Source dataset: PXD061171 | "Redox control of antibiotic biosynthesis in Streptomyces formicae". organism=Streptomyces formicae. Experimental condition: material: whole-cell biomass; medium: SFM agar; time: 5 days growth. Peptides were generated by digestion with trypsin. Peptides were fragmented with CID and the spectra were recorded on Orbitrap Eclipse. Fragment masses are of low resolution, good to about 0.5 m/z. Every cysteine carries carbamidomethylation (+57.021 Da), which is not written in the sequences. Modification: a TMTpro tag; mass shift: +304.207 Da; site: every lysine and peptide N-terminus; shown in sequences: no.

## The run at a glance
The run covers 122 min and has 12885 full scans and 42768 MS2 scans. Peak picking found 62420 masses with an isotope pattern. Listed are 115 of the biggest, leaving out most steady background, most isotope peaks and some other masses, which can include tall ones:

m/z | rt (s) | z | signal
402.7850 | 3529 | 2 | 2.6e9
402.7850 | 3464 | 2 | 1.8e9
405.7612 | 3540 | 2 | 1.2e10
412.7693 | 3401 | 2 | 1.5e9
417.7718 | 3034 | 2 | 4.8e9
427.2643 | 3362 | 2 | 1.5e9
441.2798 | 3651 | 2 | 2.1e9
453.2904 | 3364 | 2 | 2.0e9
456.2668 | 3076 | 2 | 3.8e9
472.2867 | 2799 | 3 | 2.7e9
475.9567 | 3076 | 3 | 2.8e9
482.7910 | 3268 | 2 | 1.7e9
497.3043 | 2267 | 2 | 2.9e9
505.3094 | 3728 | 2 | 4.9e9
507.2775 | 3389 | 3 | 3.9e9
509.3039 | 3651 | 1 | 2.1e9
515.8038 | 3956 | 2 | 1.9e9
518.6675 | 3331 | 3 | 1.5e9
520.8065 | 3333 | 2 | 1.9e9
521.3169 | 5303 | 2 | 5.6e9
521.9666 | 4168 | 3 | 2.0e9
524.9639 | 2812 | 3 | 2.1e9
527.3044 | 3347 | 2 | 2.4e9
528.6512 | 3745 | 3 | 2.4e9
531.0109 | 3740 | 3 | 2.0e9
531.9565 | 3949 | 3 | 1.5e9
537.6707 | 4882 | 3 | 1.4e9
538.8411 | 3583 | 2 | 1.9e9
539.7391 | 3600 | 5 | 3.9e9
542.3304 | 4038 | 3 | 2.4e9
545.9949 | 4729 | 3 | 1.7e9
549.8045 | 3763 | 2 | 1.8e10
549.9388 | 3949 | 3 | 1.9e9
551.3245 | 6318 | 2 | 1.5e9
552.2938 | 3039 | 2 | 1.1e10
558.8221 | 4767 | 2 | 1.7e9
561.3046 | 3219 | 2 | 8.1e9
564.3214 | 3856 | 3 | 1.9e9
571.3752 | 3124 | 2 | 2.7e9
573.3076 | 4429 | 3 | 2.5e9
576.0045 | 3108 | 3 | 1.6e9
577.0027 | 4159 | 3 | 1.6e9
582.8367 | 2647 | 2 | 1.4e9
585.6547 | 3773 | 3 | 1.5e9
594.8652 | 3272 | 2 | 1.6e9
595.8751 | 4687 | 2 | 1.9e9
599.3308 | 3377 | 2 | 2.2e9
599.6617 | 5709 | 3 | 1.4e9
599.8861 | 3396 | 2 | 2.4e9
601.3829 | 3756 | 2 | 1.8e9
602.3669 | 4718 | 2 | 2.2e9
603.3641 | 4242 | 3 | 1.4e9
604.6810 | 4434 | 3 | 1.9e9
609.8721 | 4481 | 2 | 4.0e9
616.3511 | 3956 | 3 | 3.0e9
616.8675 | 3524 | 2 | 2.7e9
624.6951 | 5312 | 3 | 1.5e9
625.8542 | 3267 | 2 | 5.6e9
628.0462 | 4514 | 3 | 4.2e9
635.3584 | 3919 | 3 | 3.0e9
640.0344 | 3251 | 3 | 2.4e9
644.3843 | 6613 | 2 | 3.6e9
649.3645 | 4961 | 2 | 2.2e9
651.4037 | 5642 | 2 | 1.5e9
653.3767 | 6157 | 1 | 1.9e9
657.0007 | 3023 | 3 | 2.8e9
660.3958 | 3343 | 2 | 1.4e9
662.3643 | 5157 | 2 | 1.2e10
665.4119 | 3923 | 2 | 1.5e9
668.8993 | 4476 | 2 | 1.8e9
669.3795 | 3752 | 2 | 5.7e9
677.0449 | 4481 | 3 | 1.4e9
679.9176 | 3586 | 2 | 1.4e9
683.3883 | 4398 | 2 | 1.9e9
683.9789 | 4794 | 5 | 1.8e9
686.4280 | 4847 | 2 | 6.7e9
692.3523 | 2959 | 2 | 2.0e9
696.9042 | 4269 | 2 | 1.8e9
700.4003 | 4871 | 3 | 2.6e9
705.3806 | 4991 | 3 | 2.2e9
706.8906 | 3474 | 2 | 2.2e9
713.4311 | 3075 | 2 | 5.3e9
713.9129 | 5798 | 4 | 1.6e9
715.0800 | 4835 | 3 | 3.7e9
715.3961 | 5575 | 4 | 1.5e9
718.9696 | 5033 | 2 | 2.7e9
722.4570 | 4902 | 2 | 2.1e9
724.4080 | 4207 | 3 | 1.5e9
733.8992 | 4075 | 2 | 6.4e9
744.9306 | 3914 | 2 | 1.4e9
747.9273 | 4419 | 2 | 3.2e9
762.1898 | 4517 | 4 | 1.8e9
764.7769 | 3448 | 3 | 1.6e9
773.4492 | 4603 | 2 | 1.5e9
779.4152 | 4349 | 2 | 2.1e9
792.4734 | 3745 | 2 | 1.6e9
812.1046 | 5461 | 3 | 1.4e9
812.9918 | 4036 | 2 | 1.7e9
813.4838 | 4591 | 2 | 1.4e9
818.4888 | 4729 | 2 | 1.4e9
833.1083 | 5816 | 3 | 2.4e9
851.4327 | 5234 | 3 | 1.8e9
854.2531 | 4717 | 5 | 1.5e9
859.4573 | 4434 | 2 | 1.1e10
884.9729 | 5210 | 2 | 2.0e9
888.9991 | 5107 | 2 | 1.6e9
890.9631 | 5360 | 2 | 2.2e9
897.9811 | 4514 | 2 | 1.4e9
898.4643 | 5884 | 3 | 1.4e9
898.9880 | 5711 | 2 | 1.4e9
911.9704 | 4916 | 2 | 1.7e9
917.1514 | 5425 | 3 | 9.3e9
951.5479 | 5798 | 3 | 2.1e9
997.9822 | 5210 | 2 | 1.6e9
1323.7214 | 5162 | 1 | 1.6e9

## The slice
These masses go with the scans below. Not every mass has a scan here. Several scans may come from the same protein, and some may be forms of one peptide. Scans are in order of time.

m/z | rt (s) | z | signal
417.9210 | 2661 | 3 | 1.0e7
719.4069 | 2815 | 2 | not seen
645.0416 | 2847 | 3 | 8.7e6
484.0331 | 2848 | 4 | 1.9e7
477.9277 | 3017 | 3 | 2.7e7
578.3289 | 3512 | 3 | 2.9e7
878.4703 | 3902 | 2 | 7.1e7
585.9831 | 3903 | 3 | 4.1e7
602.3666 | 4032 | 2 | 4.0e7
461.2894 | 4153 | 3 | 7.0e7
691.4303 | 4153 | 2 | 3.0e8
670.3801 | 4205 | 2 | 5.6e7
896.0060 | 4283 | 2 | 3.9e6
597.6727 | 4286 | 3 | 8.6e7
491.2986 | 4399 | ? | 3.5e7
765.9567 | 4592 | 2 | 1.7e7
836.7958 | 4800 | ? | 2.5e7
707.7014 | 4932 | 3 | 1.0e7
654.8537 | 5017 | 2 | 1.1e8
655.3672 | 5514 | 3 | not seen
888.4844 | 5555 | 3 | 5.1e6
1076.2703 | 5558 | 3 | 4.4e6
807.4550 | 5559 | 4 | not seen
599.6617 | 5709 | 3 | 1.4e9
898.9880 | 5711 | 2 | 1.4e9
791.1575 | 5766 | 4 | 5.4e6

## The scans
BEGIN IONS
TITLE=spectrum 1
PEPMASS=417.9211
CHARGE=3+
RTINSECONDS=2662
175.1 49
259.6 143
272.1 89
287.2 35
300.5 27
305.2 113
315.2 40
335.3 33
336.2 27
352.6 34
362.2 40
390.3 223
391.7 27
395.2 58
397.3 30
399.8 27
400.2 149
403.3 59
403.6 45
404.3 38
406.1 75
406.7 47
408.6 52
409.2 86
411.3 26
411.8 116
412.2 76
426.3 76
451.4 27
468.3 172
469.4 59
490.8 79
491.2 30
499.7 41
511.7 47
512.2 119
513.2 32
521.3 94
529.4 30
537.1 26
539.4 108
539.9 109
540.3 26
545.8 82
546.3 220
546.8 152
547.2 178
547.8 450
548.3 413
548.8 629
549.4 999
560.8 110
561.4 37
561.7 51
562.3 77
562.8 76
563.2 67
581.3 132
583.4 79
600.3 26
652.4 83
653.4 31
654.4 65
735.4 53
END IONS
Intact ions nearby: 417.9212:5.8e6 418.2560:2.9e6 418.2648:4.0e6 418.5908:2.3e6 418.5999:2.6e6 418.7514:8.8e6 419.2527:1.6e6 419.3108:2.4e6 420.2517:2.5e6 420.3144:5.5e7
Interpretation: YIAATRPR
ID confidence: almost certain, 99%
Protein: Spermidine synthase (KY5_2952c, A0A291Q846)
Ions assigned: 468.3 = b1, 581.3 = b2, 512.2 = y4-NH3, 539.4 = b7 2+, 272.1 = y2, 652.4 = b3, 469.4 = b1 M+1, 175.1 = y1, 513.2 = y4-NH3 M+1, 529.4 = y4, 600.3 = y5

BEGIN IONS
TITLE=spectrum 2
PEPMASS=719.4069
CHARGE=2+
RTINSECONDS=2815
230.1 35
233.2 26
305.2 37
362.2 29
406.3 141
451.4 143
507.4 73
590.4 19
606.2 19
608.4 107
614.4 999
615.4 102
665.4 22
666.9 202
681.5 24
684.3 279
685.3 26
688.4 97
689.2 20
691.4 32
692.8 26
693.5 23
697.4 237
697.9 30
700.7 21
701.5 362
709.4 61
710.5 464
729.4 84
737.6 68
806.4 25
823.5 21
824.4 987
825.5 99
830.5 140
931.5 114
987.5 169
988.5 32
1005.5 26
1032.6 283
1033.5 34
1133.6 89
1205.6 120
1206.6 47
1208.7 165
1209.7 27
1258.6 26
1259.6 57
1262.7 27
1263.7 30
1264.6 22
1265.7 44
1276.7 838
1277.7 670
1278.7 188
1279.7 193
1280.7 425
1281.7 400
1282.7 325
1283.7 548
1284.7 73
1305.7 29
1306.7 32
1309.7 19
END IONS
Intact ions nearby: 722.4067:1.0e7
Interpretation: TTTTDYK
ID confidence: almost certain, 99%
Protein: Neutral metalloproteinase (KY5_5585c, A0A291QGM5)
Ions assigned: 614.4 = y2, 824.4 = b5, 710.5 = precursor-H2O 2+, 1032.6 = y6, 987.5 = b6, 451.4 = y1, 406.3 = b1, 830.5 = y4, 931.5 = y5, 608.4 = b3, 615.4 = y2 M+1, 825.5 = b5 M+1, 729.4 = y3, 507.4 = b2, 709.4 = b4, 1033.5 = y6 M+1, 988.5 = b6 M+1, 691.4 = b4-H2O, 806.4 = b5-H2O, 681.5 = a4, 590.4 = b3-H2O

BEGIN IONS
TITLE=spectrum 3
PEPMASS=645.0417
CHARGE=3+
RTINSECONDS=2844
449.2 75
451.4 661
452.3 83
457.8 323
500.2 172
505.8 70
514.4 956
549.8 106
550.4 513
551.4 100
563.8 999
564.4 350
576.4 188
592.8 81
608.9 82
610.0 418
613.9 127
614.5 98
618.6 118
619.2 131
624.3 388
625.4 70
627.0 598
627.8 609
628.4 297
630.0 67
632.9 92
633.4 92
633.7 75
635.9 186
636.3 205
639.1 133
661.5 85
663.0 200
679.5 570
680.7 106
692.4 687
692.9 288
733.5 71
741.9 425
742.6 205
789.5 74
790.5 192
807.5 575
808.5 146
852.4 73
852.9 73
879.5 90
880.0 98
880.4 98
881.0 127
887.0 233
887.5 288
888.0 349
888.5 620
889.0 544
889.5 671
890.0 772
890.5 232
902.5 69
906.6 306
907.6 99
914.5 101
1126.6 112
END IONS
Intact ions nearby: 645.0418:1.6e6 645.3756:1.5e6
Interpretation: RDSGGHLVQEVK
ID confidence: almost certain, 99%
Protein: Putative ABC transporter ATP-binding protein (KY5_7779, A0A291QMP8)
Ions assigned: 563.8 = b8 2+, 514.4 = b7 2+, 692.4 = b10 2+, 451.4 = y1, 627.8 = b9 2+, 807.5 = y4, 679.5 = y3, 550.4 = y2, 741.9 = b11 2+, 457.8 = b6 2+, 906.6 = y5, 790.5 = y4-NH3, 576.4 = b2, 635.9 = y9 2+, 808.5 = y4 M+1, 639.1 = precursor-H2O 3+, 1126.6 = b8, 680.7 = y3 M+1, 914.5 = b6, 551.4 = y2 M+1, 907.6 = y5 M+1, 661.5 = y3-H2O, 452.3 = y1 M+1, 789.5 = y4-H2O

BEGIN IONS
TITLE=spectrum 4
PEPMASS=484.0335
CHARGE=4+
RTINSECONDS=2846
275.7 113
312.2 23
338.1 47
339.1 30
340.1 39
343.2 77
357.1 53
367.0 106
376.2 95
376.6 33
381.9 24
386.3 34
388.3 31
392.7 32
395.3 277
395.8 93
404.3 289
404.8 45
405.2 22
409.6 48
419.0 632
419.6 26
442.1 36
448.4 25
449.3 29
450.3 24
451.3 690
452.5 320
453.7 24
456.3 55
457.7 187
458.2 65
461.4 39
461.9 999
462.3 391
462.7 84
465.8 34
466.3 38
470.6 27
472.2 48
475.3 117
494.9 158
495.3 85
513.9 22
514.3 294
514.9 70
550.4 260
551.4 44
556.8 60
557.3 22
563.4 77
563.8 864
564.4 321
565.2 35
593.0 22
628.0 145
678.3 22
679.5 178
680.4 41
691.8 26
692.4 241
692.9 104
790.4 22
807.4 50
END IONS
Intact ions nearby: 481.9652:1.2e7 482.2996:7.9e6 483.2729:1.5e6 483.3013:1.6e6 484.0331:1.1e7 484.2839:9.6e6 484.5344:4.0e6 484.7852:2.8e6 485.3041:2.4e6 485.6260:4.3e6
Same neutral mass as scan 3, in a different charge state and at about the same time. The peaks in common include scan 3's b6 2+, b7 2+, b8 2+, b9 2+, y1, y2 and y4.
Interpretation: RDSGGHLVQEVK
ID confidence: almost certain, 99%
Protein: Putative ABC transporter ATP-binding protein (KY5_7779, A0A291QMP8)
Ions assigned: 461.9 = b10 3+, 563.8 = b8 2+, 451.3 = y1, 419.0 = b9 3+, 514.3 = b7 2+, 404.3 = y4 2+, 550.4 = y2, 692.4 = b10 2+ or a4, 457.7 = b6 2+, 679.5 = y3 or y10 2+, 628.0 = b9 2+, 275.7 = y2 2+, 495.3 = b11 3+, 807.4 = y4, 551.4 = y2 M+1, 461.4 = b1

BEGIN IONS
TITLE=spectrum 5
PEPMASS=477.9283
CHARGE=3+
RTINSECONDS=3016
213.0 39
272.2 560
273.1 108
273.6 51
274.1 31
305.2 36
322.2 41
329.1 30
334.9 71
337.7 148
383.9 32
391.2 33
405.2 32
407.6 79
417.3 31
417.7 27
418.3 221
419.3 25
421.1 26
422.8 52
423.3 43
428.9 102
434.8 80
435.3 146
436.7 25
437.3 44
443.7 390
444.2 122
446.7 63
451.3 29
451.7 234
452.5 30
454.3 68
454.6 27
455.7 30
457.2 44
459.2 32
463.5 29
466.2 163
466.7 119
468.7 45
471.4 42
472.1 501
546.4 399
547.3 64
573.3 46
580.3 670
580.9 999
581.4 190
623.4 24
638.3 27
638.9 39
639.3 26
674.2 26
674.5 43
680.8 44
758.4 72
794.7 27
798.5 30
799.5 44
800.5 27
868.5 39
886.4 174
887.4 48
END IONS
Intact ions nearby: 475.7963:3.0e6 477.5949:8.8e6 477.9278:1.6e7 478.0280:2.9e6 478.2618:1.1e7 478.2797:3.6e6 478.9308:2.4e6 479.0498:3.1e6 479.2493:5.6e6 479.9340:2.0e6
Interpretation: LQPDTNHRF
ID confidence: almost certain, 98%
Protein: Probable allantoicase (alc, A0A291QJ86)
Ions assigned: 472.1 = precursor-H2O 3+, 546.4 = b2, 443.7 = y7 2+, 418.3 = b1, 886.4 = y7, 337.7 = y5 2+, 758.4 = b4, 547.3 = b2 M+1, 887.4 = y7 M+1, 573.3 = y4, 674.5 = y5, 322.2 = y2, 459.2 = y3, 419.3 = b1 M+1

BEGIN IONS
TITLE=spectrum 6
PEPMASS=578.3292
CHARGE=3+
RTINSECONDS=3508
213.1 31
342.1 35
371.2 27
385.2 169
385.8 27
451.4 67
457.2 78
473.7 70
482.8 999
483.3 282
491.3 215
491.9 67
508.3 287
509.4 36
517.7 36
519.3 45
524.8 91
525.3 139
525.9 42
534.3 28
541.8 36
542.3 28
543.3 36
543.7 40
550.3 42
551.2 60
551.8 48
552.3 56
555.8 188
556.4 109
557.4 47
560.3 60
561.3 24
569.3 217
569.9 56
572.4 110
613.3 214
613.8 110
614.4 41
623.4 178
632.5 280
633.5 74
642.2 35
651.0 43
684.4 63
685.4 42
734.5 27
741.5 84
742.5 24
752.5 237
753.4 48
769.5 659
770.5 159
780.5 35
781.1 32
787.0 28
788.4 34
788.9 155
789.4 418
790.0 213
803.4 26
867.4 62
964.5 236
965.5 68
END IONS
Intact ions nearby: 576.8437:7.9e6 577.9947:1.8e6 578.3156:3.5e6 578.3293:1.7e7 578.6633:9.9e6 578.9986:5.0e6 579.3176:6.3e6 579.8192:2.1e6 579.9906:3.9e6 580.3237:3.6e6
Interpretation: LTLHPDEN(+0.98)GK
ID confidence: almost certain, 99%
Protein: PKS cyclase/dehydratase (KY5_6666c, A0A291QJP1)
Ions assigned: 482.8 = y6 2+, 769.5 = b4, 508.3 = y2, 632.5 = b3, 752.5 = y4, 964.5 = y6, 613.3 = b8 2+, 555.8 = b7 2+, 623.4 = y3, 385.2 = b4 2+, 770.5 = b4 M+1, 572.4 = precursor-H2O 3+, 741.5 = a4, 633.5 = b3 M+1, 965.5 = y6 M+1, 451.4 = y1, 867.4 = y5, 753.4 = y4 M+1, 519.3 = b2, 509.4 = y2 M+1, 734.5 = y4-H2O

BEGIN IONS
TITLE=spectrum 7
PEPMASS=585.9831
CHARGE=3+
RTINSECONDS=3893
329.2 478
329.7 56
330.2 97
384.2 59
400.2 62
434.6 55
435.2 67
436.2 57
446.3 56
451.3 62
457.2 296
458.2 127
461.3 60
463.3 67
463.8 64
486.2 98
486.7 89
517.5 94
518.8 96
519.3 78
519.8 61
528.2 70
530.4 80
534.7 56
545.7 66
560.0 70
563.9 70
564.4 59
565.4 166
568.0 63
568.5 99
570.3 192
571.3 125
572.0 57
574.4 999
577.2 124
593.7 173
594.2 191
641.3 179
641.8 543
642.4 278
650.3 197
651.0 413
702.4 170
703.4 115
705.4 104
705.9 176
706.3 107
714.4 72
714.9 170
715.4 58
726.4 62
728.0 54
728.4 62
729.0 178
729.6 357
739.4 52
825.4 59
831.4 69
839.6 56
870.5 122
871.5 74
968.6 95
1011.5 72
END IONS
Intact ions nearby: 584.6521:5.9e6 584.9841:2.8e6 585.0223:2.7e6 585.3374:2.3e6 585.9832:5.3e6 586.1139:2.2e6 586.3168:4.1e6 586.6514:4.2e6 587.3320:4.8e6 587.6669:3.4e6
Interpretation: FYSPATNTIQPGR
ID confidence: almost certain, 99%
Protein: Probable allantoicase (alc, A0A291QJ86)
Ions assigned: 641.8 = b9-H2O 2+, 329.2 = y3, 457.2 = y4, 650.3 = b9 2+, 570.3 = y5, 593.7 = b8 2+, 702.4 = b3, 870.5 = b5, 705.4 = b10-H2O 2+, 486.2 = b6 2+, 518.8 = y10-H2O 2+, 871.5 = b5 M+1, 714.4 = b10 2+

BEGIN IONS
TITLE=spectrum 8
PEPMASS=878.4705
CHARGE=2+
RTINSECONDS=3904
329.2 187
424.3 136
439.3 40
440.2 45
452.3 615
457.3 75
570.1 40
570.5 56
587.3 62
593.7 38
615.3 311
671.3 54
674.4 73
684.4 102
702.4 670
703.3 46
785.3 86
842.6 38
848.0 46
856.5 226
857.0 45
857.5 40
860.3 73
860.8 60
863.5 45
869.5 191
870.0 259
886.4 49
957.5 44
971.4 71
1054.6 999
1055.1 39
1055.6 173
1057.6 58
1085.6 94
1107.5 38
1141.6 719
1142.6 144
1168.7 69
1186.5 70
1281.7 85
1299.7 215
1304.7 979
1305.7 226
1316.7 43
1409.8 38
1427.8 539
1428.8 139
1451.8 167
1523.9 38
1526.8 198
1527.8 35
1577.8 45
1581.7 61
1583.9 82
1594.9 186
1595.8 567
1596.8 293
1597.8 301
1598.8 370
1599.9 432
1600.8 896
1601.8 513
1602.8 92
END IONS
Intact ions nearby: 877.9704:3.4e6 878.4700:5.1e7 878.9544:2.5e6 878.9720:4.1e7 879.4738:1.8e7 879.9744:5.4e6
The same neutral mass as scan 7, at another charge and at about the same time. The peaks in common include scan 7's b3, y3, y4 and y5.
Interpretation: FYSPATNTIQPGR
ID confidence: almost certain, 99%
Protein: Probable allantoicase (alc, A0A291QJ86)
Ions assigned: 1054.6 = y10, 1304.7 = y12, 1141.6 = y11, 702.4 = b3, 452.3 = b1, 1427.8 = b10, 615.3 = b2, 1305.7 = y12 M+1, 1299.7 = b9, 329.2 = y3, 1142.6 = y11 M+1, 1428.8 = b10 M+1, 424.3 = a1, 684.4 = b3-H2O, 1085.6 = b7, 785.3 = y7, 1281.7 = b9-H2O, 457.3 = y4, 674.4 = a3, 971.4 = b6, 1186.5 = b8, 1168.7 = b8-H2O, 587.3 = a2, 1581.7 = b12, 1057.6 = a7, 570.5 = y5, 671.3 = y6, 886.4 = y8, 703.3 = b3 M+1, 440.2 = y4-NH3, 957.5 = y9, 439.3 = y4-H2O, 1409.8 = b10-H2O

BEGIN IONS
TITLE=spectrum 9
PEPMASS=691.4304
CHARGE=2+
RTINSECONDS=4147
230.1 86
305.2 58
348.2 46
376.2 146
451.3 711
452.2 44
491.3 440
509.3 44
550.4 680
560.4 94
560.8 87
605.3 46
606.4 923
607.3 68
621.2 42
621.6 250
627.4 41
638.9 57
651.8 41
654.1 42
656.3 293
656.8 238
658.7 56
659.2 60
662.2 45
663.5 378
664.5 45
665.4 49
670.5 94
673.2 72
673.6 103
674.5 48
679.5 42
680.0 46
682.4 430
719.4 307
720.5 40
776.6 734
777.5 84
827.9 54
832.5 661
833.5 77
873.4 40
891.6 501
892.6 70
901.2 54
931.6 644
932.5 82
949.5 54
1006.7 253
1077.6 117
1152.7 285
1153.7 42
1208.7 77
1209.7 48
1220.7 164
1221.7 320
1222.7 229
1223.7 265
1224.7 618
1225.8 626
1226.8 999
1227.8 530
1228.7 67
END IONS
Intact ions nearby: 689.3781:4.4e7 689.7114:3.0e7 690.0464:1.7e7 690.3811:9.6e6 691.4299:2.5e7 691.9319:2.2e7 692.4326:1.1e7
Interpretation: ADDLIVK
ID confidence: almost certain, 99%
Protein: 3-ketoacyl-CoA thiolase (KY5_6198c, A0A291QI74)
Ions assigned: 606.4 = b3, 776.6 = y4, 451.3 = y1, 550.4 = y2, 832.5 = b5, 931.6 = b6, 891.6 = y5, 491.3 = b2, 682.4 = precursor-H2O 2+, 663.5 = y3, 719.4 = b4, 1006.7 = y6, 376.2 = b1, 777.5 = y4 M+1, 932.5 = b6 M+1, 833.5 = b5 M+1, 892.6 = y5 M+1, 607.3 = b3 M+1, 348.2 = a1, 664.5 = y3 M+1, 452.2 = y1 M+1, 720.5 = b4 M+1

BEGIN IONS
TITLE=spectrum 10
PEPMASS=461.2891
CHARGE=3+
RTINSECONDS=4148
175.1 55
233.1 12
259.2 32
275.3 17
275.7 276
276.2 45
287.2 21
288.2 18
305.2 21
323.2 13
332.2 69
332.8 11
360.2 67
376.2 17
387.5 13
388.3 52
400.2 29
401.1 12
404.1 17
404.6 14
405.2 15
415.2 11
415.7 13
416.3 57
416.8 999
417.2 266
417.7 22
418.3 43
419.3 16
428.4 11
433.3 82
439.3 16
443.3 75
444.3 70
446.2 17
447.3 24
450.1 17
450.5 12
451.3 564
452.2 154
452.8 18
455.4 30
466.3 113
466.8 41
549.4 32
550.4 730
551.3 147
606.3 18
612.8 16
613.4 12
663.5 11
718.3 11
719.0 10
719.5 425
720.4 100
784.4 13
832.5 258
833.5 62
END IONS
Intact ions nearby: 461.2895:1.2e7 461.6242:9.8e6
Same neutral mass as scan 9, at another charge and at about the same time. Shared peaks include scan 9's b4, b5, y1 and y2.
Interpretation: ADDLIVK
ID confidence: almost certain, 99%
Protein: 3-ketoacyl-CoA thiolase (KY5_6198c, A0A291QI74)
Ions assigned: 416.8 = b5 2+, 550.4 = y2, 451.3 = y1, 719.5 = b4, 275.7 = y2 2+, 832.5 = b5, 452.2 = y1 M+1, 551.3 = y2 M+1, 466.3 = b6 2+, 720.4 = b4 M+1, 433.3 = y1-H2O, 332.2 = y3 2+, 360.2 = b4 2+, 833.5 = b5 M+1, 455.4 = precursor-H2O 3+

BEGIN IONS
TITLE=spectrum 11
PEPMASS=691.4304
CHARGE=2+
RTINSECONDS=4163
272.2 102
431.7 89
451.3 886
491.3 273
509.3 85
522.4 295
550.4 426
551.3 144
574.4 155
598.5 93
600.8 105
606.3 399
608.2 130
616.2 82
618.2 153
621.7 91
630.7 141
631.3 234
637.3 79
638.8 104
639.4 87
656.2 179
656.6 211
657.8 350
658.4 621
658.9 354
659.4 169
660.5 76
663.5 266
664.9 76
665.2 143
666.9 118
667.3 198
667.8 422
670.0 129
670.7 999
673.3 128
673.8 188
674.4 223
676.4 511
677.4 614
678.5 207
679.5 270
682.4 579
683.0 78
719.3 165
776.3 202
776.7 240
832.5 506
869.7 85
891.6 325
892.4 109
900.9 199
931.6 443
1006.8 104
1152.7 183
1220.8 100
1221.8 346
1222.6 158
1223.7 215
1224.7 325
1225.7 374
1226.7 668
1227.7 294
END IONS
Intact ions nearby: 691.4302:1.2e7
Same precursor as scan 9 and at about the same time. The peaks in common include that scan's b4, b5, b6, y1, y2, y3, y4 and y5.
Interpretation: ADDLIVK
ID confidence: almost certain, 99%
Protein: 3-ketoacyl-CoA thiolase (KY5_6198c, A0A291QI74)
Ions assigned: 451.3 = y1, 682.4 = precursor-H2O 2+, 832.5 = b5, 931.6 = b6, 550.4 = y2, 606.3 = b3, 891.6 = y5, 491.3 = b2, 663.5 = y3, 776.7 = y4, 719.3 = b4, 551.3 = y2 M+1, 892.4 = y5 M+1

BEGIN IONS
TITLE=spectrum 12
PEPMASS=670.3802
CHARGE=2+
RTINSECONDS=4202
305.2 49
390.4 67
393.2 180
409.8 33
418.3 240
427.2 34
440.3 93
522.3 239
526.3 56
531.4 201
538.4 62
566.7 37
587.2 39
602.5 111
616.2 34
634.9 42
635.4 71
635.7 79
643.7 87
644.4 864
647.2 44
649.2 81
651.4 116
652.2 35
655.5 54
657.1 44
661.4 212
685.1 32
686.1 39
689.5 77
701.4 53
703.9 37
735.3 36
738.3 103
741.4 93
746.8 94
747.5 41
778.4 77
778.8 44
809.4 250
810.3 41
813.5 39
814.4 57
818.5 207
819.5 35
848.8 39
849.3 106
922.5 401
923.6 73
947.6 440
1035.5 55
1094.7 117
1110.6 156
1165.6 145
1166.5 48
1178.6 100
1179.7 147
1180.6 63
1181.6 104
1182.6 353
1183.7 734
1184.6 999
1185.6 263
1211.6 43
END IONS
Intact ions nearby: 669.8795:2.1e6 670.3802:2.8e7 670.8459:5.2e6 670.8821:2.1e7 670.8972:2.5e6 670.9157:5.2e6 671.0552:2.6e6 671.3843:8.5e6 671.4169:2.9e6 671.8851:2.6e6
Interpretation: LIASEEFAR
ID confidence: almost certain, 99%
Protein: 3-ketoacyl-CoA thiolase (KY5_6198c, A0A291QI74)
Ions assigned: 947.6 = b6, 922.5 = y8, 809.4 = y7, 418.3 = b1, 522.3 = y4, 661.4 = precursor-H2O 2+, 818.5 = b5, 531.4 = b2, 393.2 = y3, 1165.6 = b8, 1094.7 = b7, 651.4 = y5, 602.5 = b3, 738.3 = y6, 689.5 = b4, 923.6 = y8 M+1, 390.4 = a1, 1166.5 = b8 M+1, 810.3 = y7 M+1, 819.5 = b5 M+1

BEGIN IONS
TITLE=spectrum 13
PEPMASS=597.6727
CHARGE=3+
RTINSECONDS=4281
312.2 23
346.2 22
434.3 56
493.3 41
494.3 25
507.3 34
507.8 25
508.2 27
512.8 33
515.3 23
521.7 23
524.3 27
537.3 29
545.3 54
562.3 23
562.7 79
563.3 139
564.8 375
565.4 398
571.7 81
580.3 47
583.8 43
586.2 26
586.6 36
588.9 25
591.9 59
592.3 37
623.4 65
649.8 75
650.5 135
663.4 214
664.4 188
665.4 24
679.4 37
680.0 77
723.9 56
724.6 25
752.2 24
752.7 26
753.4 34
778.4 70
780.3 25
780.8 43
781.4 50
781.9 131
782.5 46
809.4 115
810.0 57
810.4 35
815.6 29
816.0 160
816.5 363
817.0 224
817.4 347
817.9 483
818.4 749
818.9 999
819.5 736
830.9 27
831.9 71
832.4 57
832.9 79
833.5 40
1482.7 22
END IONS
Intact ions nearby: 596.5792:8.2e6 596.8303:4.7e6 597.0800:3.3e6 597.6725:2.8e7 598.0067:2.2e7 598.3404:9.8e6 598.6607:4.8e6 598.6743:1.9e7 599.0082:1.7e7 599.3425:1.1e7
Interpretation: EKFDAVFGGGR
ID confidence: highly likely, 90%
Protein: Sulfate adenylyltransferase subunit 2 (KY5_6343c, A0A291QI17)
Ions assigned: 564.8 = b4 2+, 663.4 = y7, 809.4 = b10 2+, 649.8 = b6 2+, 778.4 = y8, 434.3 = b1, 493.3 = y5, 592.3 = y6, 679.4 = y10 2+, 507.3 = b3 2+, 752.2 = b8 2+, 346.2 = y4

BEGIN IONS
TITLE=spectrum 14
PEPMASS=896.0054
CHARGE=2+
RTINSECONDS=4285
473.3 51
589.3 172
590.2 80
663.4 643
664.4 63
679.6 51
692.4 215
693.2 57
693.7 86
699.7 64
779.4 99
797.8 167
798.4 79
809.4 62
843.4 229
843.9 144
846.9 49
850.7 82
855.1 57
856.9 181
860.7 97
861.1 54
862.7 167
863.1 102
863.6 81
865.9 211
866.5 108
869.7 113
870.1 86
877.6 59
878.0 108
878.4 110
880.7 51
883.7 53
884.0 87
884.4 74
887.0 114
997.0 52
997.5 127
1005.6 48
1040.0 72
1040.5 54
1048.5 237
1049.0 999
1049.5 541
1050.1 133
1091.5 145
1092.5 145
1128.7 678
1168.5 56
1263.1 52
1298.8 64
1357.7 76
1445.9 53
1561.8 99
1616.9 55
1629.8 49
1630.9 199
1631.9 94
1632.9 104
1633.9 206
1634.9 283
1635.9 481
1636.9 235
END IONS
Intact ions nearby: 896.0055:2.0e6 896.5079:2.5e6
Interpretation: EKFDAVFGGGR
ID confidence: almost certain, 98%
Protein: Sulfate adenylyltransferase subunit 2 (KY5_6343c, A0A291QI17)
Ions assigned: 1128.7 = b4, 663.4 = y7, 887.0 = precursor-H2O 2+, 866.5 = b2, 1357.7 = y10, 1298.8 = b6, 664.4 = y7 M+1, 1616.9 = b10, 1445.9 = b7, 679.6 = y10 2+

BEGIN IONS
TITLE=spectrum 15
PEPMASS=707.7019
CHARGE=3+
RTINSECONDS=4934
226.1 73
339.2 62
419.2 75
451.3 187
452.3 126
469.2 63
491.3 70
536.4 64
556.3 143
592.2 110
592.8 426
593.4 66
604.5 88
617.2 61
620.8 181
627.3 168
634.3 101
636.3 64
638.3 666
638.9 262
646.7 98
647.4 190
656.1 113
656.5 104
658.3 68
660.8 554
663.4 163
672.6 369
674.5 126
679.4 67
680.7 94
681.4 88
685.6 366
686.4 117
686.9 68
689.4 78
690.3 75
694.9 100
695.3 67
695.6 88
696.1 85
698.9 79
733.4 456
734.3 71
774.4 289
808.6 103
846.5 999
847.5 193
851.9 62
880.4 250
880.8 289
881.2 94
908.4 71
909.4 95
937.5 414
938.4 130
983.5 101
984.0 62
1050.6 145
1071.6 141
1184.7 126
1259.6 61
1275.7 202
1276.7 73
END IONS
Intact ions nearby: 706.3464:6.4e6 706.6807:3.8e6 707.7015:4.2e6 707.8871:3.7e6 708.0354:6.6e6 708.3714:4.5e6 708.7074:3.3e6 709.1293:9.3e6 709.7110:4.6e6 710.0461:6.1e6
Interpretation: EGIELPQIYFAHERD
ID confidence: almost certain, 99%
Protein: Sulfate adenylyltransferase subunit 2 (KY5_6343c, A0A291QI17)
Ions assigned: 846.5 = b5, 638.3 = y10 2+, 733.4 = b4, 592.8 = b8 2+, 937.5 = y7, 774.4 = y6, 1275.7 = y10, 847.5 = b5 M+1, 627.3 = y5, 663.4 = b14 3+, 1050.6 = y8, 556.3 = y4, 1071.6 = b7, 938.4 = y7 M+1, 674.5 = b9 2+, 1184.7 = b8, 694.9 = y11 2+, 604.5 = b3, 419.2 = y3, 1276.7 = y10 M+1, 734.3 = b4 M+1, 491.3 = b2, 536.4 = b7 2+, 469.2 = y7 2+, 851.9 = b12 2+

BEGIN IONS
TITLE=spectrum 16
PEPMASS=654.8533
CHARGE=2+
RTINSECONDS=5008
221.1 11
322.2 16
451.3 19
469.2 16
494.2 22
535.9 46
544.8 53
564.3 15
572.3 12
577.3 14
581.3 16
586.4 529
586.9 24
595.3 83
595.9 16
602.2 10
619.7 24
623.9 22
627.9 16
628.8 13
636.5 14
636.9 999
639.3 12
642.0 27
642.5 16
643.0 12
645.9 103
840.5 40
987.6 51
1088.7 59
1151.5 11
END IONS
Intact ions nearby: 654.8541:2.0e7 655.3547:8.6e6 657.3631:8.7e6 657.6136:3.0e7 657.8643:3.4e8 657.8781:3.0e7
Interpretation: ALTSYFTTT
ID confidence: more likely than not, 80%
Protein: Neutral metalloproteinase (KY5_5585c, A0A291QGM5), if the peptide is right
Ions assigned: 645.9 = precursor-H2O 2+, 595.3 = b8 2+, 1088.7 = b7, 987.6 = b6, 840.5 = b5, 322.2 = y3, 221.1 = y2

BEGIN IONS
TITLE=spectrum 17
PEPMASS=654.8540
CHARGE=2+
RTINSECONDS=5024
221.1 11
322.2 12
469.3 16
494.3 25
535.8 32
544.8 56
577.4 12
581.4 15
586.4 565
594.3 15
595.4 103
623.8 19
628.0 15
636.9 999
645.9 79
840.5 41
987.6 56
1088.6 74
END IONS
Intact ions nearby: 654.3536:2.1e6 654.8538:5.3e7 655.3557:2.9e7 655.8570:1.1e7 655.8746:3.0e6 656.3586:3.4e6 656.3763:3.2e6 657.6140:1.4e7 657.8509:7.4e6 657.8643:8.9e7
Interpretation: ALTSYFTTT
ID confidence: highly likely, 90%
Protein: Neutral metalloproteinase (KY5_5585c, A0A291QGM5)
Ions assigned: 595.4 = b8 2+, 645.9 = precursor-H2O 2+, 1088.6 = b7, 987.6 = b6, 840.5 = b5, 469.3 = y4, 322.2 = y3, 221.1 = y2

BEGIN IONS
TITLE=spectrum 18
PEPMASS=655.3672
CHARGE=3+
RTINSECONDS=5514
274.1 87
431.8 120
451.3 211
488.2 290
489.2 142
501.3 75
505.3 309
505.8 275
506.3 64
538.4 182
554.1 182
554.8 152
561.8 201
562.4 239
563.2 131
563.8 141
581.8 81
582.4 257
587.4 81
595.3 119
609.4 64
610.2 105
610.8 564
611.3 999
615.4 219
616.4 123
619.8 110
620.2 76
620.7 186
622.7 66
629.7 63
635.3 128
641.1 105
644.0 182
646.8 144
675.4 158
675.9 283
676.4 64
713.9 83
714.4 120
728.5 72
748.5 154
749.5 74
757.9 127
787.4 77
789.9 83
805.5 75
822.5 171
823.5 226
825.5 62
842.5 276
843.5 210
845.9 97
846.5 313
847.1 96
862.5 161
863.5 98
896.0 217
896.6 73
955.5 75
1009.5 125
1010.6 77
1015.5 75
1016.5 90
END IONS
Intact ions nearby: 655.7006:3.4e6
Interpretation: DSGAIGGFININNIVR
ID confidence: highly likely, 90%
Protein: Ribosomal-protein-S5p-alanine acetyltransferase (KY5_6831, A0A291QJE9)
Ions assigned: 505.3 = b8 2+, 842.5 = y7, 615.4 = y5, 561.8 = b9 2+, 862.5 = b7, 675.4 = b11 2+, 748.5 = b5, 635.3 = b4, 1009.5 = b8, 863.5 = b7 M+1, 845.9 = b14 2+, 274.1 = y2, 787.4 = b6-H2O, 1010.6 = b8 M+1, 501.3 = y4, 955.5 = y8, 805.5 = b6, 749.5 = b5 M+1, 728.5 = y6, 825.5 = y7-NH3

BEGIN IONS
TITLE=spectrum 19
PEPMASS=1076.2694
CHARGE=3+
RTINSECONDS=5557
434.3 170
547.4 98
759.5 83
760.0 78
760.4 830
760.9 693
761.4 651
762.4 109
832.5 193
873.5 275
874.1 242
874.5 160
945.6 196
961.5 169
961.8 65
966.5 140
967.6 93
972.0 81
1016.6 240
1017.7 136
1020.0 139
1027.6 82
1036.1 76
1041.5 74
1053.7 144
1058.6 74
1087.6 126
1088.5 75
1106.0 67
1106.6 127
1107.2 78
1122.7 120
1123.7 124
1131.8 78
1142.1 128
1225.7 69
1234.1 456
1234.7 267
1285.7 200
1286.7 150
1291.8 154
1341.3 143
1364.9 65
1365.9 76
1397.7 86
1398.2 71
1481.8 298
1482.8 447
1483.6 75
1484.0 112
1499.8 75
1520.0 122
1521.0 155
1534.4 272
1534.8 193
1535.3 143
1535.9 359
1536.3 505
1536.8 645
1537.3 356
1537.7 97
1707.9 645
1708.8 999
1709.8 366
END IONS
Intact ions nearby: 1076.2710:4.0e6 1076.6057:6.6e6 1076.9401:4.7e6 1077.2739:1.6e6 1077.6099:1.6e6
Interpretation: EIVDALAAKPEPVYGVSTGFGALASR
ID confidence: almost certain, 99%
Protein: Histidine ammonia-lyase (hutH, A0A291QF73)
Ions assigned: 760.9 = b9 2+, 1707.9 = y17, 1234.1 = y22 2+, 1481.8 = y15, 873.5 = b11 2+, 1016.6 = b7, 1285.7 = y13, 945.6 = b6, 832.5 = b5, 434.3 = b1, 1286.7 = y13 M+1, 966.5 = y10, 1017.7 = b7 M+1, 1142.1 = y20 2+, 1106.6 = y19 2+, 1087.6 = b8, 1520.0 = b9, 1122.7 = y12, 547.4 = b2, 967.6 = y10 M+1, 1397.7 = y25 2+, 972.0 = b13 2+, 1088.5 = b8 M+1

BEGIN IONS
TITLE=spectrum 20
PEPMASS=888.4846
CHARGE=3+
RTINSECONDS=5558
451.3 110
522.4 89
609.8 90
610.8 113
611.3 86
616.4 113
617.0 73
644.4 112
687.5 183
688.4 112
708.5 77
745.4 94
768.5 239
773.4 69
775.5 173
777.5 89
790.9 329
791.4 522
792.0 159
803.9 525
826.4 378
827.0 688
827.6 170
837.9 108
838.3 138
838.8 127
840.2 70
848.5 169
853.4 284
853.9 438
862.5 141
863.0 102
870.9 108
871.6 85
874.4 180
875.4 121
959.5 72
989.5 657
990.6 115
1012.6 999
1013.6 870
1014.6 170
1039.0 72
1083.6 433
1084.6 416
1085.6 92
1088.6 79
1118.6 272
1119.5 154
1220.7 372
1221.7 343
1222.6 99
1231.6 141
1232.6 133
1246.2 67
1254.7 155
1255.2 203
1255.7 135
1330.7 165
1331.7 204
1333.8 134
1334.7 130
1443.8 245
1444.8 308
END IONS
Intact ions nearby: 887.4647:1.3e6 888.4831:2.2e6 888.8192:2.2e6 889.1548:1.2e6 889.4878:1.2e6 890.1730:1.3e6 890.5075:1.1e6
Interpretation: PELTEN(+0.98)EIVIHAPLDVVWQR
ID confidence: highly likely, 95%
Protein: PKS cyclase/dehydratase (KY5_6666c, A0A291QJP1)
Ions assigned: 1012.6 = y8, 989.5 = b6, 791.4 = b11 2+, 1083.6 = y9, 826.4 = b12 2+, 1220.7 = y10, 1221.7 = y10 M+1, 1118.6 = b7, 1443.8 = b10, 687.5 = y5, 874.4 = b5, 1330.7 = b9, 1119.5 = b7 M+1, 1231.6 = b8, 838.3 = y14 2+, 1333.8 = y11, 1232.6 = b8 M+1, 1334.7 = y11 M+1, 875.4 = b5 M+1, 990.6 = b6 M+1, 616.4 = a3, 610.8 = y10 2+, 644.4 = b3, 745.4 = b4, 1088.6 = b17 2+, 1039.0 = b16 2+, 773.4 = y13 2+

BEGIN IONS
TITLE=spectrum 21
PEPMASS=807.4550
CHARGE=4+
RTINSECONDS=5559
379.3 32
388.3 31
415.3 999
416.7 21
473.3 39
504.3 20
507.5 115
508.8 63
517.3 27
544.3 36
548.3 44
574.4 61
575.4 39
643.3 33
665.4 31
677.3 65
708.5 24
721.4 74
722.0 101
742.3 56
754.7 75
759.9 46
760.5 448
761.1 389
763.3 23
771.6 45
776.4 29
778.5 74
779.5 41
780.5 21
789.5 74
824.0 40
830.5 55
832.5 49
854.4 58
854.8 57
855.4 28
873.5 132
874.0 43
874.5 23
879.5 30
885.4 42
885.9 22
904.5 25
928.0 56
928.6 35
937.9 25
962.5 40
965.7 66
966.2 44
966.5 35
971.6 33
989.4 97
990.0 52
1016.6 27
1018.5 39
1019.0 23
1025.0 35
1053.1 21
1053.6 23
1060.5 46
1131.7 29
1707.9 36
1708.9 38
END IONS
The same neutral mass as scan 19, in a different charge state and at about the same time. The peaks in common include scan 19's b5, b7, b11 2+, b13 2+ and y17.
Interpretation: EIVDALAAKPEPVYGVSTGFGALASR
ID confidence: almost certain, 99%
Protein: Histidine ammonia-lyase (hutH, A0A291QF73)
Ions assigned: 760.5 = b9 2+ or y8-H2O, 873.5 = b11 2+, 778.5 = y8, 721.4 = y7, 574.4 = y6, 854.4 = y17 2+, 832.5 = b5, 779.5 = y8 M+1, 1708.9 = y17 M+1, 1707.9 = y17, 971.6 = b13 2+, 643.3 = y13 2+, 879.5 = y9, 1016.6 = b7, 517.3 = y5, 1053.1 = b14 2+

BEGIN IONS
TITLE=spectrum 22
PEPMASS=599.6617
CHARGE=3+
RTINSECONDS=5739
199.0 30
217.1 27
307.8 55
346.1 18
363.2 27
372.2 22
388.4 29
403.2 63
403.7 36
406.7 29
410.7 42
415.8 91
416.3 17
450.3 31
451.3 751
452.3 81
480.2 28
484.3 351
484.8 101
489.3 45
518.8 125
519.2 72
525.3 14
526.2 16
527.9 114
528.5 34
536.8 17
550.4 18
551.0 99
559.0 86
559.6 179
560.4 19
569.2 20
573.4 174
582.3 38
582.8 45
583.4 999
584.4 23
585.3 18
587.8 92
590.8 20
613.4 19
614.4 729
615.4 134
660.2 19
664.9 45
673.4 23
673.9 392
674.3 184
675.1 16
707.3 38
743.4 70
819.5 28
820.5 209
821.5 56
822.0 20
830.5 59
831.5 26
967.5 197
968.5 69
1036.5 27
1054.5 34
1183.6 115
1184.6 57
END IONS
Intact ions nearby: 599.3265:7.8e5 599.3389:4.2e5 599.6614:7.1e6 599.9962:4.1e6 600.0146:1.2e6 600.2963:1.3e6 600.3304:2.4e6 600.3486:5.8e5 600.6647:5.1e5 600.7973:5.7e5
Interpretation: WTDLFSEYK
ID confidence: almost certain, 99%
Protein: PKS cyclase/dehydratase (KY5_6666c, A0A291QJP1)
Ions assigned: 583.4 = b7-H2O 2+, 451.3 = y1, 614.4 = y2, 673.9 = b8 2+, 484.3 = b5 2+, 820.5 = b4, 967.5 = b5, 615.4 = y2 M+1, 518.8 = b6-H2O 2+, 1183.6 = b7, 527.9 = b6 2+, 415.8 = y4 2+, 452.3 = y1 M+1, 743.4 = y3, 968.5 = b5 M+1, 830.5 = y4, 1184.6 = b7 M+1, 821.5 = b4 M+1, 307.8 = y2 2+, 489.3 = y5 2+, 664.9 = b8-H2O 2+, 410.7 = b4 2+, 707.3 = b3, 1054.5 = b6, 406.7 = y4-H2O 2+, 480.2 = y5-H2O 2+, 1036.5 = b6-H2O, 831.5 = y4 M+1, 372.2 = y3 2+

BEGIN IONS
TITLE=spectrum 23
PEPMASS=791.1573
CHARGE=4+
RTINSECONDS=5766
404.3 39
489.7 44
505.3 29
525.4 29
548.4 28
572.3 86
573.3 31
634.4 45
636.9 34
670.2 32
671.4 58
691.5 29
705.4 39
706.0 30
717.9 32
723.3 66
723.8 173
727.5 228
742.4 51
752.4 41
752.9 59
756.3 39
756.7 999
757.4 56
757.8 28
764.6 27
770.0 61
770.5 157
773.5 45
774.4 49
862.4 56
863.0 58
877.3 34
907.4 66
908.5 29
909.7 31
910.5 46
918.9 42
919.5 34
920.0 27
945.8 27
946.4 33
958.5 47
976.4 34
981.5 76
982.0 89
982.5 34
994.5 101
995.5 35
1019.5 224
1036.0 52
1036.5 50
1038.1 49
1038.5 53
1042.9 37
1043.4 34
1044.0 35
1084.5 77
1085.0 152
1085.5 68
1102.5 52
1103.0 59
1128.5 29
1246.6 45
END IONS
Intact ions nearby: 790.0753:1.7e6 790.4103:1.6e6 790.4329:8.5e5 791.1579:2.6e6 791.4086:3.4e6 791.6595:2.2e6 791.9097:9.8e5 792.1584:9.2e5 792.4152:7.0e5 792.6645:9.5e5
Interpretation: VTEGTDSPYALSHLDALESEAVHIFR
ID confidence: almost certain, 99%
Protein: Sulfate adenylyltransferase subunit 2 (KY5_6343c, A0A291QI17)
Ions assigned: 723.8 = y19 3+, 1085.0 = y19 2+, 994.5 = b7, 982.0 = b16 2+, 572.3 = y4, 907.4 = b6, 671.4 = y5, 742.4 = y6, 774.4 = b5-H2O, 1038.1 = b17 2+, 958.5 = y8, 634.4 = b3, 404.3 = b1, 995.5 = b7 M+1, 573.3 = y4 M+1, 505.3 = b2, 691.5 = b4, 908.5 = b6 M+1

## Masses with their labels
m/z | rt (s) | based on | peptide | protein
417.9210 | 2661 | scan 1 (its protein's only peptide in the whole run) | YIAATRPR | Spermidine synthase (A0A291Q846) (rests on one peptide)
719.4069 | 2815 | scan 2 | TTTTDYK | Neutral metalloproteinase (A0A291QGM5)
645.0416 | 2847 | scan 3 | RDSGGHLVQEVK | Putative ABC transporter ATP-binding protein (A0A291QMP8)
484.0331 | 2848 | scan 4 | RDSGGHLVQEVK | Putative ABC transporter ATP-binding protein (A0A291QMP8)
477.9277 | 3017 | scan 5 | LQPDTNHRF | alc
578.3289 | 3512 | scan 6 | LTLHPDEN(+0.98)GK | PKS cyclase/dehydratase (A0A291QJP1)
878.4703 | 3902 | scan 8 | FYSPATNTIQPGR | alc
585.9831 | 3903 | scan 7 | FYSPATNTIQPGR | alc
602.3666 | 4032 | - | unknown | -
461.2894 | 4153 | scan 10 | ADDLIVK | 3-ketoacyl-CoA thiolase (A0A291QI74)
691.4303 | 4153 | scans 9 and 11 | ADDLIVK | 3-ketoacyl-CoA thiolase (A0A291QI74)
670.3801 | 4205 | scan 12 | LIASEEFAR | 3-ketoacyl-CoA thiolase (A0A291QI74)
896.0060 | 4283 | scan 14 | EKFDAVFGGGR | Sulfate adenylyltransferase subunit 2 (A0A291QI17)
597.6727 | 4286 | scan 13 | EKFDAVFGGGR | Sulfate adenylyltransferase subunit 2 (A0A291QI17)
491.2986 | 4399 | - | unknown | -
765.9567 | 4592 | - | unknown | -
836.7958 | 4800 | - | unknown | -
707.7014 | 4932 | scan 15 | EGIELPQIYFAHERD | Sulfate adenylyltransferase subunit 2 (A0A291QI17)
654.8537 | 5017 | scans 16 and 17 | ALTSYFTTT | Neutral metalloproteinase (A0A291QGM5)
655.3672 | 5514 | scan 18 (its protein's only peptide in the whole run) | DSGAIGGFININNIVR | Ribosomal-protein-S5p-alanine acetyltransferase (A0A291QJE9) (rests on one peptide)
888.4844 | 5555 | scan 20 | PELTEN(+0.98)EIVIHAPLDVVWQR | PKS cyclase/dehydratase (A0A291QJP1)
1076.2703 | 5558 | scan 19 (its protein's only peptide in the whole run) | EIVDALAAKPEPVYGVSTGFGALASR | hutH (rests on one peptide)
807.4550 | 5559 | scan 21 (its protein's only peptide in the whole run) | EIVDALAAKPEPVYGVSTGFGALASR | hutH (rests on one peptide)
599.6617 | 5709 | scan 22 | WTDLFSEYK | PKS cyclase/dehydratase (A0A291QJP1)
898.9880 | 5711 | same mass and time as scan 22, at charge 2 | WTDLFSEYK | PKS cyclase/dehydratase (A0A291QJP1)
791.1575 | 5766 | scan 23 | VTEGTDSPYALSHLDALESEAVHIFR | Sulfate adenylyltransferase subunit 2 (A0A291QI17)

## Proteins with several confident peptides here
- Scans 2 and 17: 2 peptides of Neutral metalloproteinase (KY5_5585c, A0A291QGM5). These scans cover residues 496-508 of its 542 residues. Scan 16 may belong here too.
- Scans 5, 7 and 8: 2 peptides of Probable allantoicase (alc, A0A291QJ86). These scans cover residues 234-246 and 316-324 of its 371 residues.
- Scans 6, 20 and 22: 3 peptides of PKS cyclase/dehydratase (KY5_6666c, A0A291QJP1). These scans cover residues 2-21, 28-36 and 52-61 of its 153 residues.
- Scans 9, 10, 11 and 12: 2 peptides of 3-ketoacyl-CoA thiolase (KY5_6198c, A0A291QI74). These scans cover residues 32-38 and 261-269 of its 408 residues.
- Scans 13, 14, 15 and 23: 3 peptides of Sulfate adenylyltransferase subunit 2 (KY5_6343c, A0A291QI17). These scans cover residues 7-32, 135-145 and 210-224 of its 311 residues.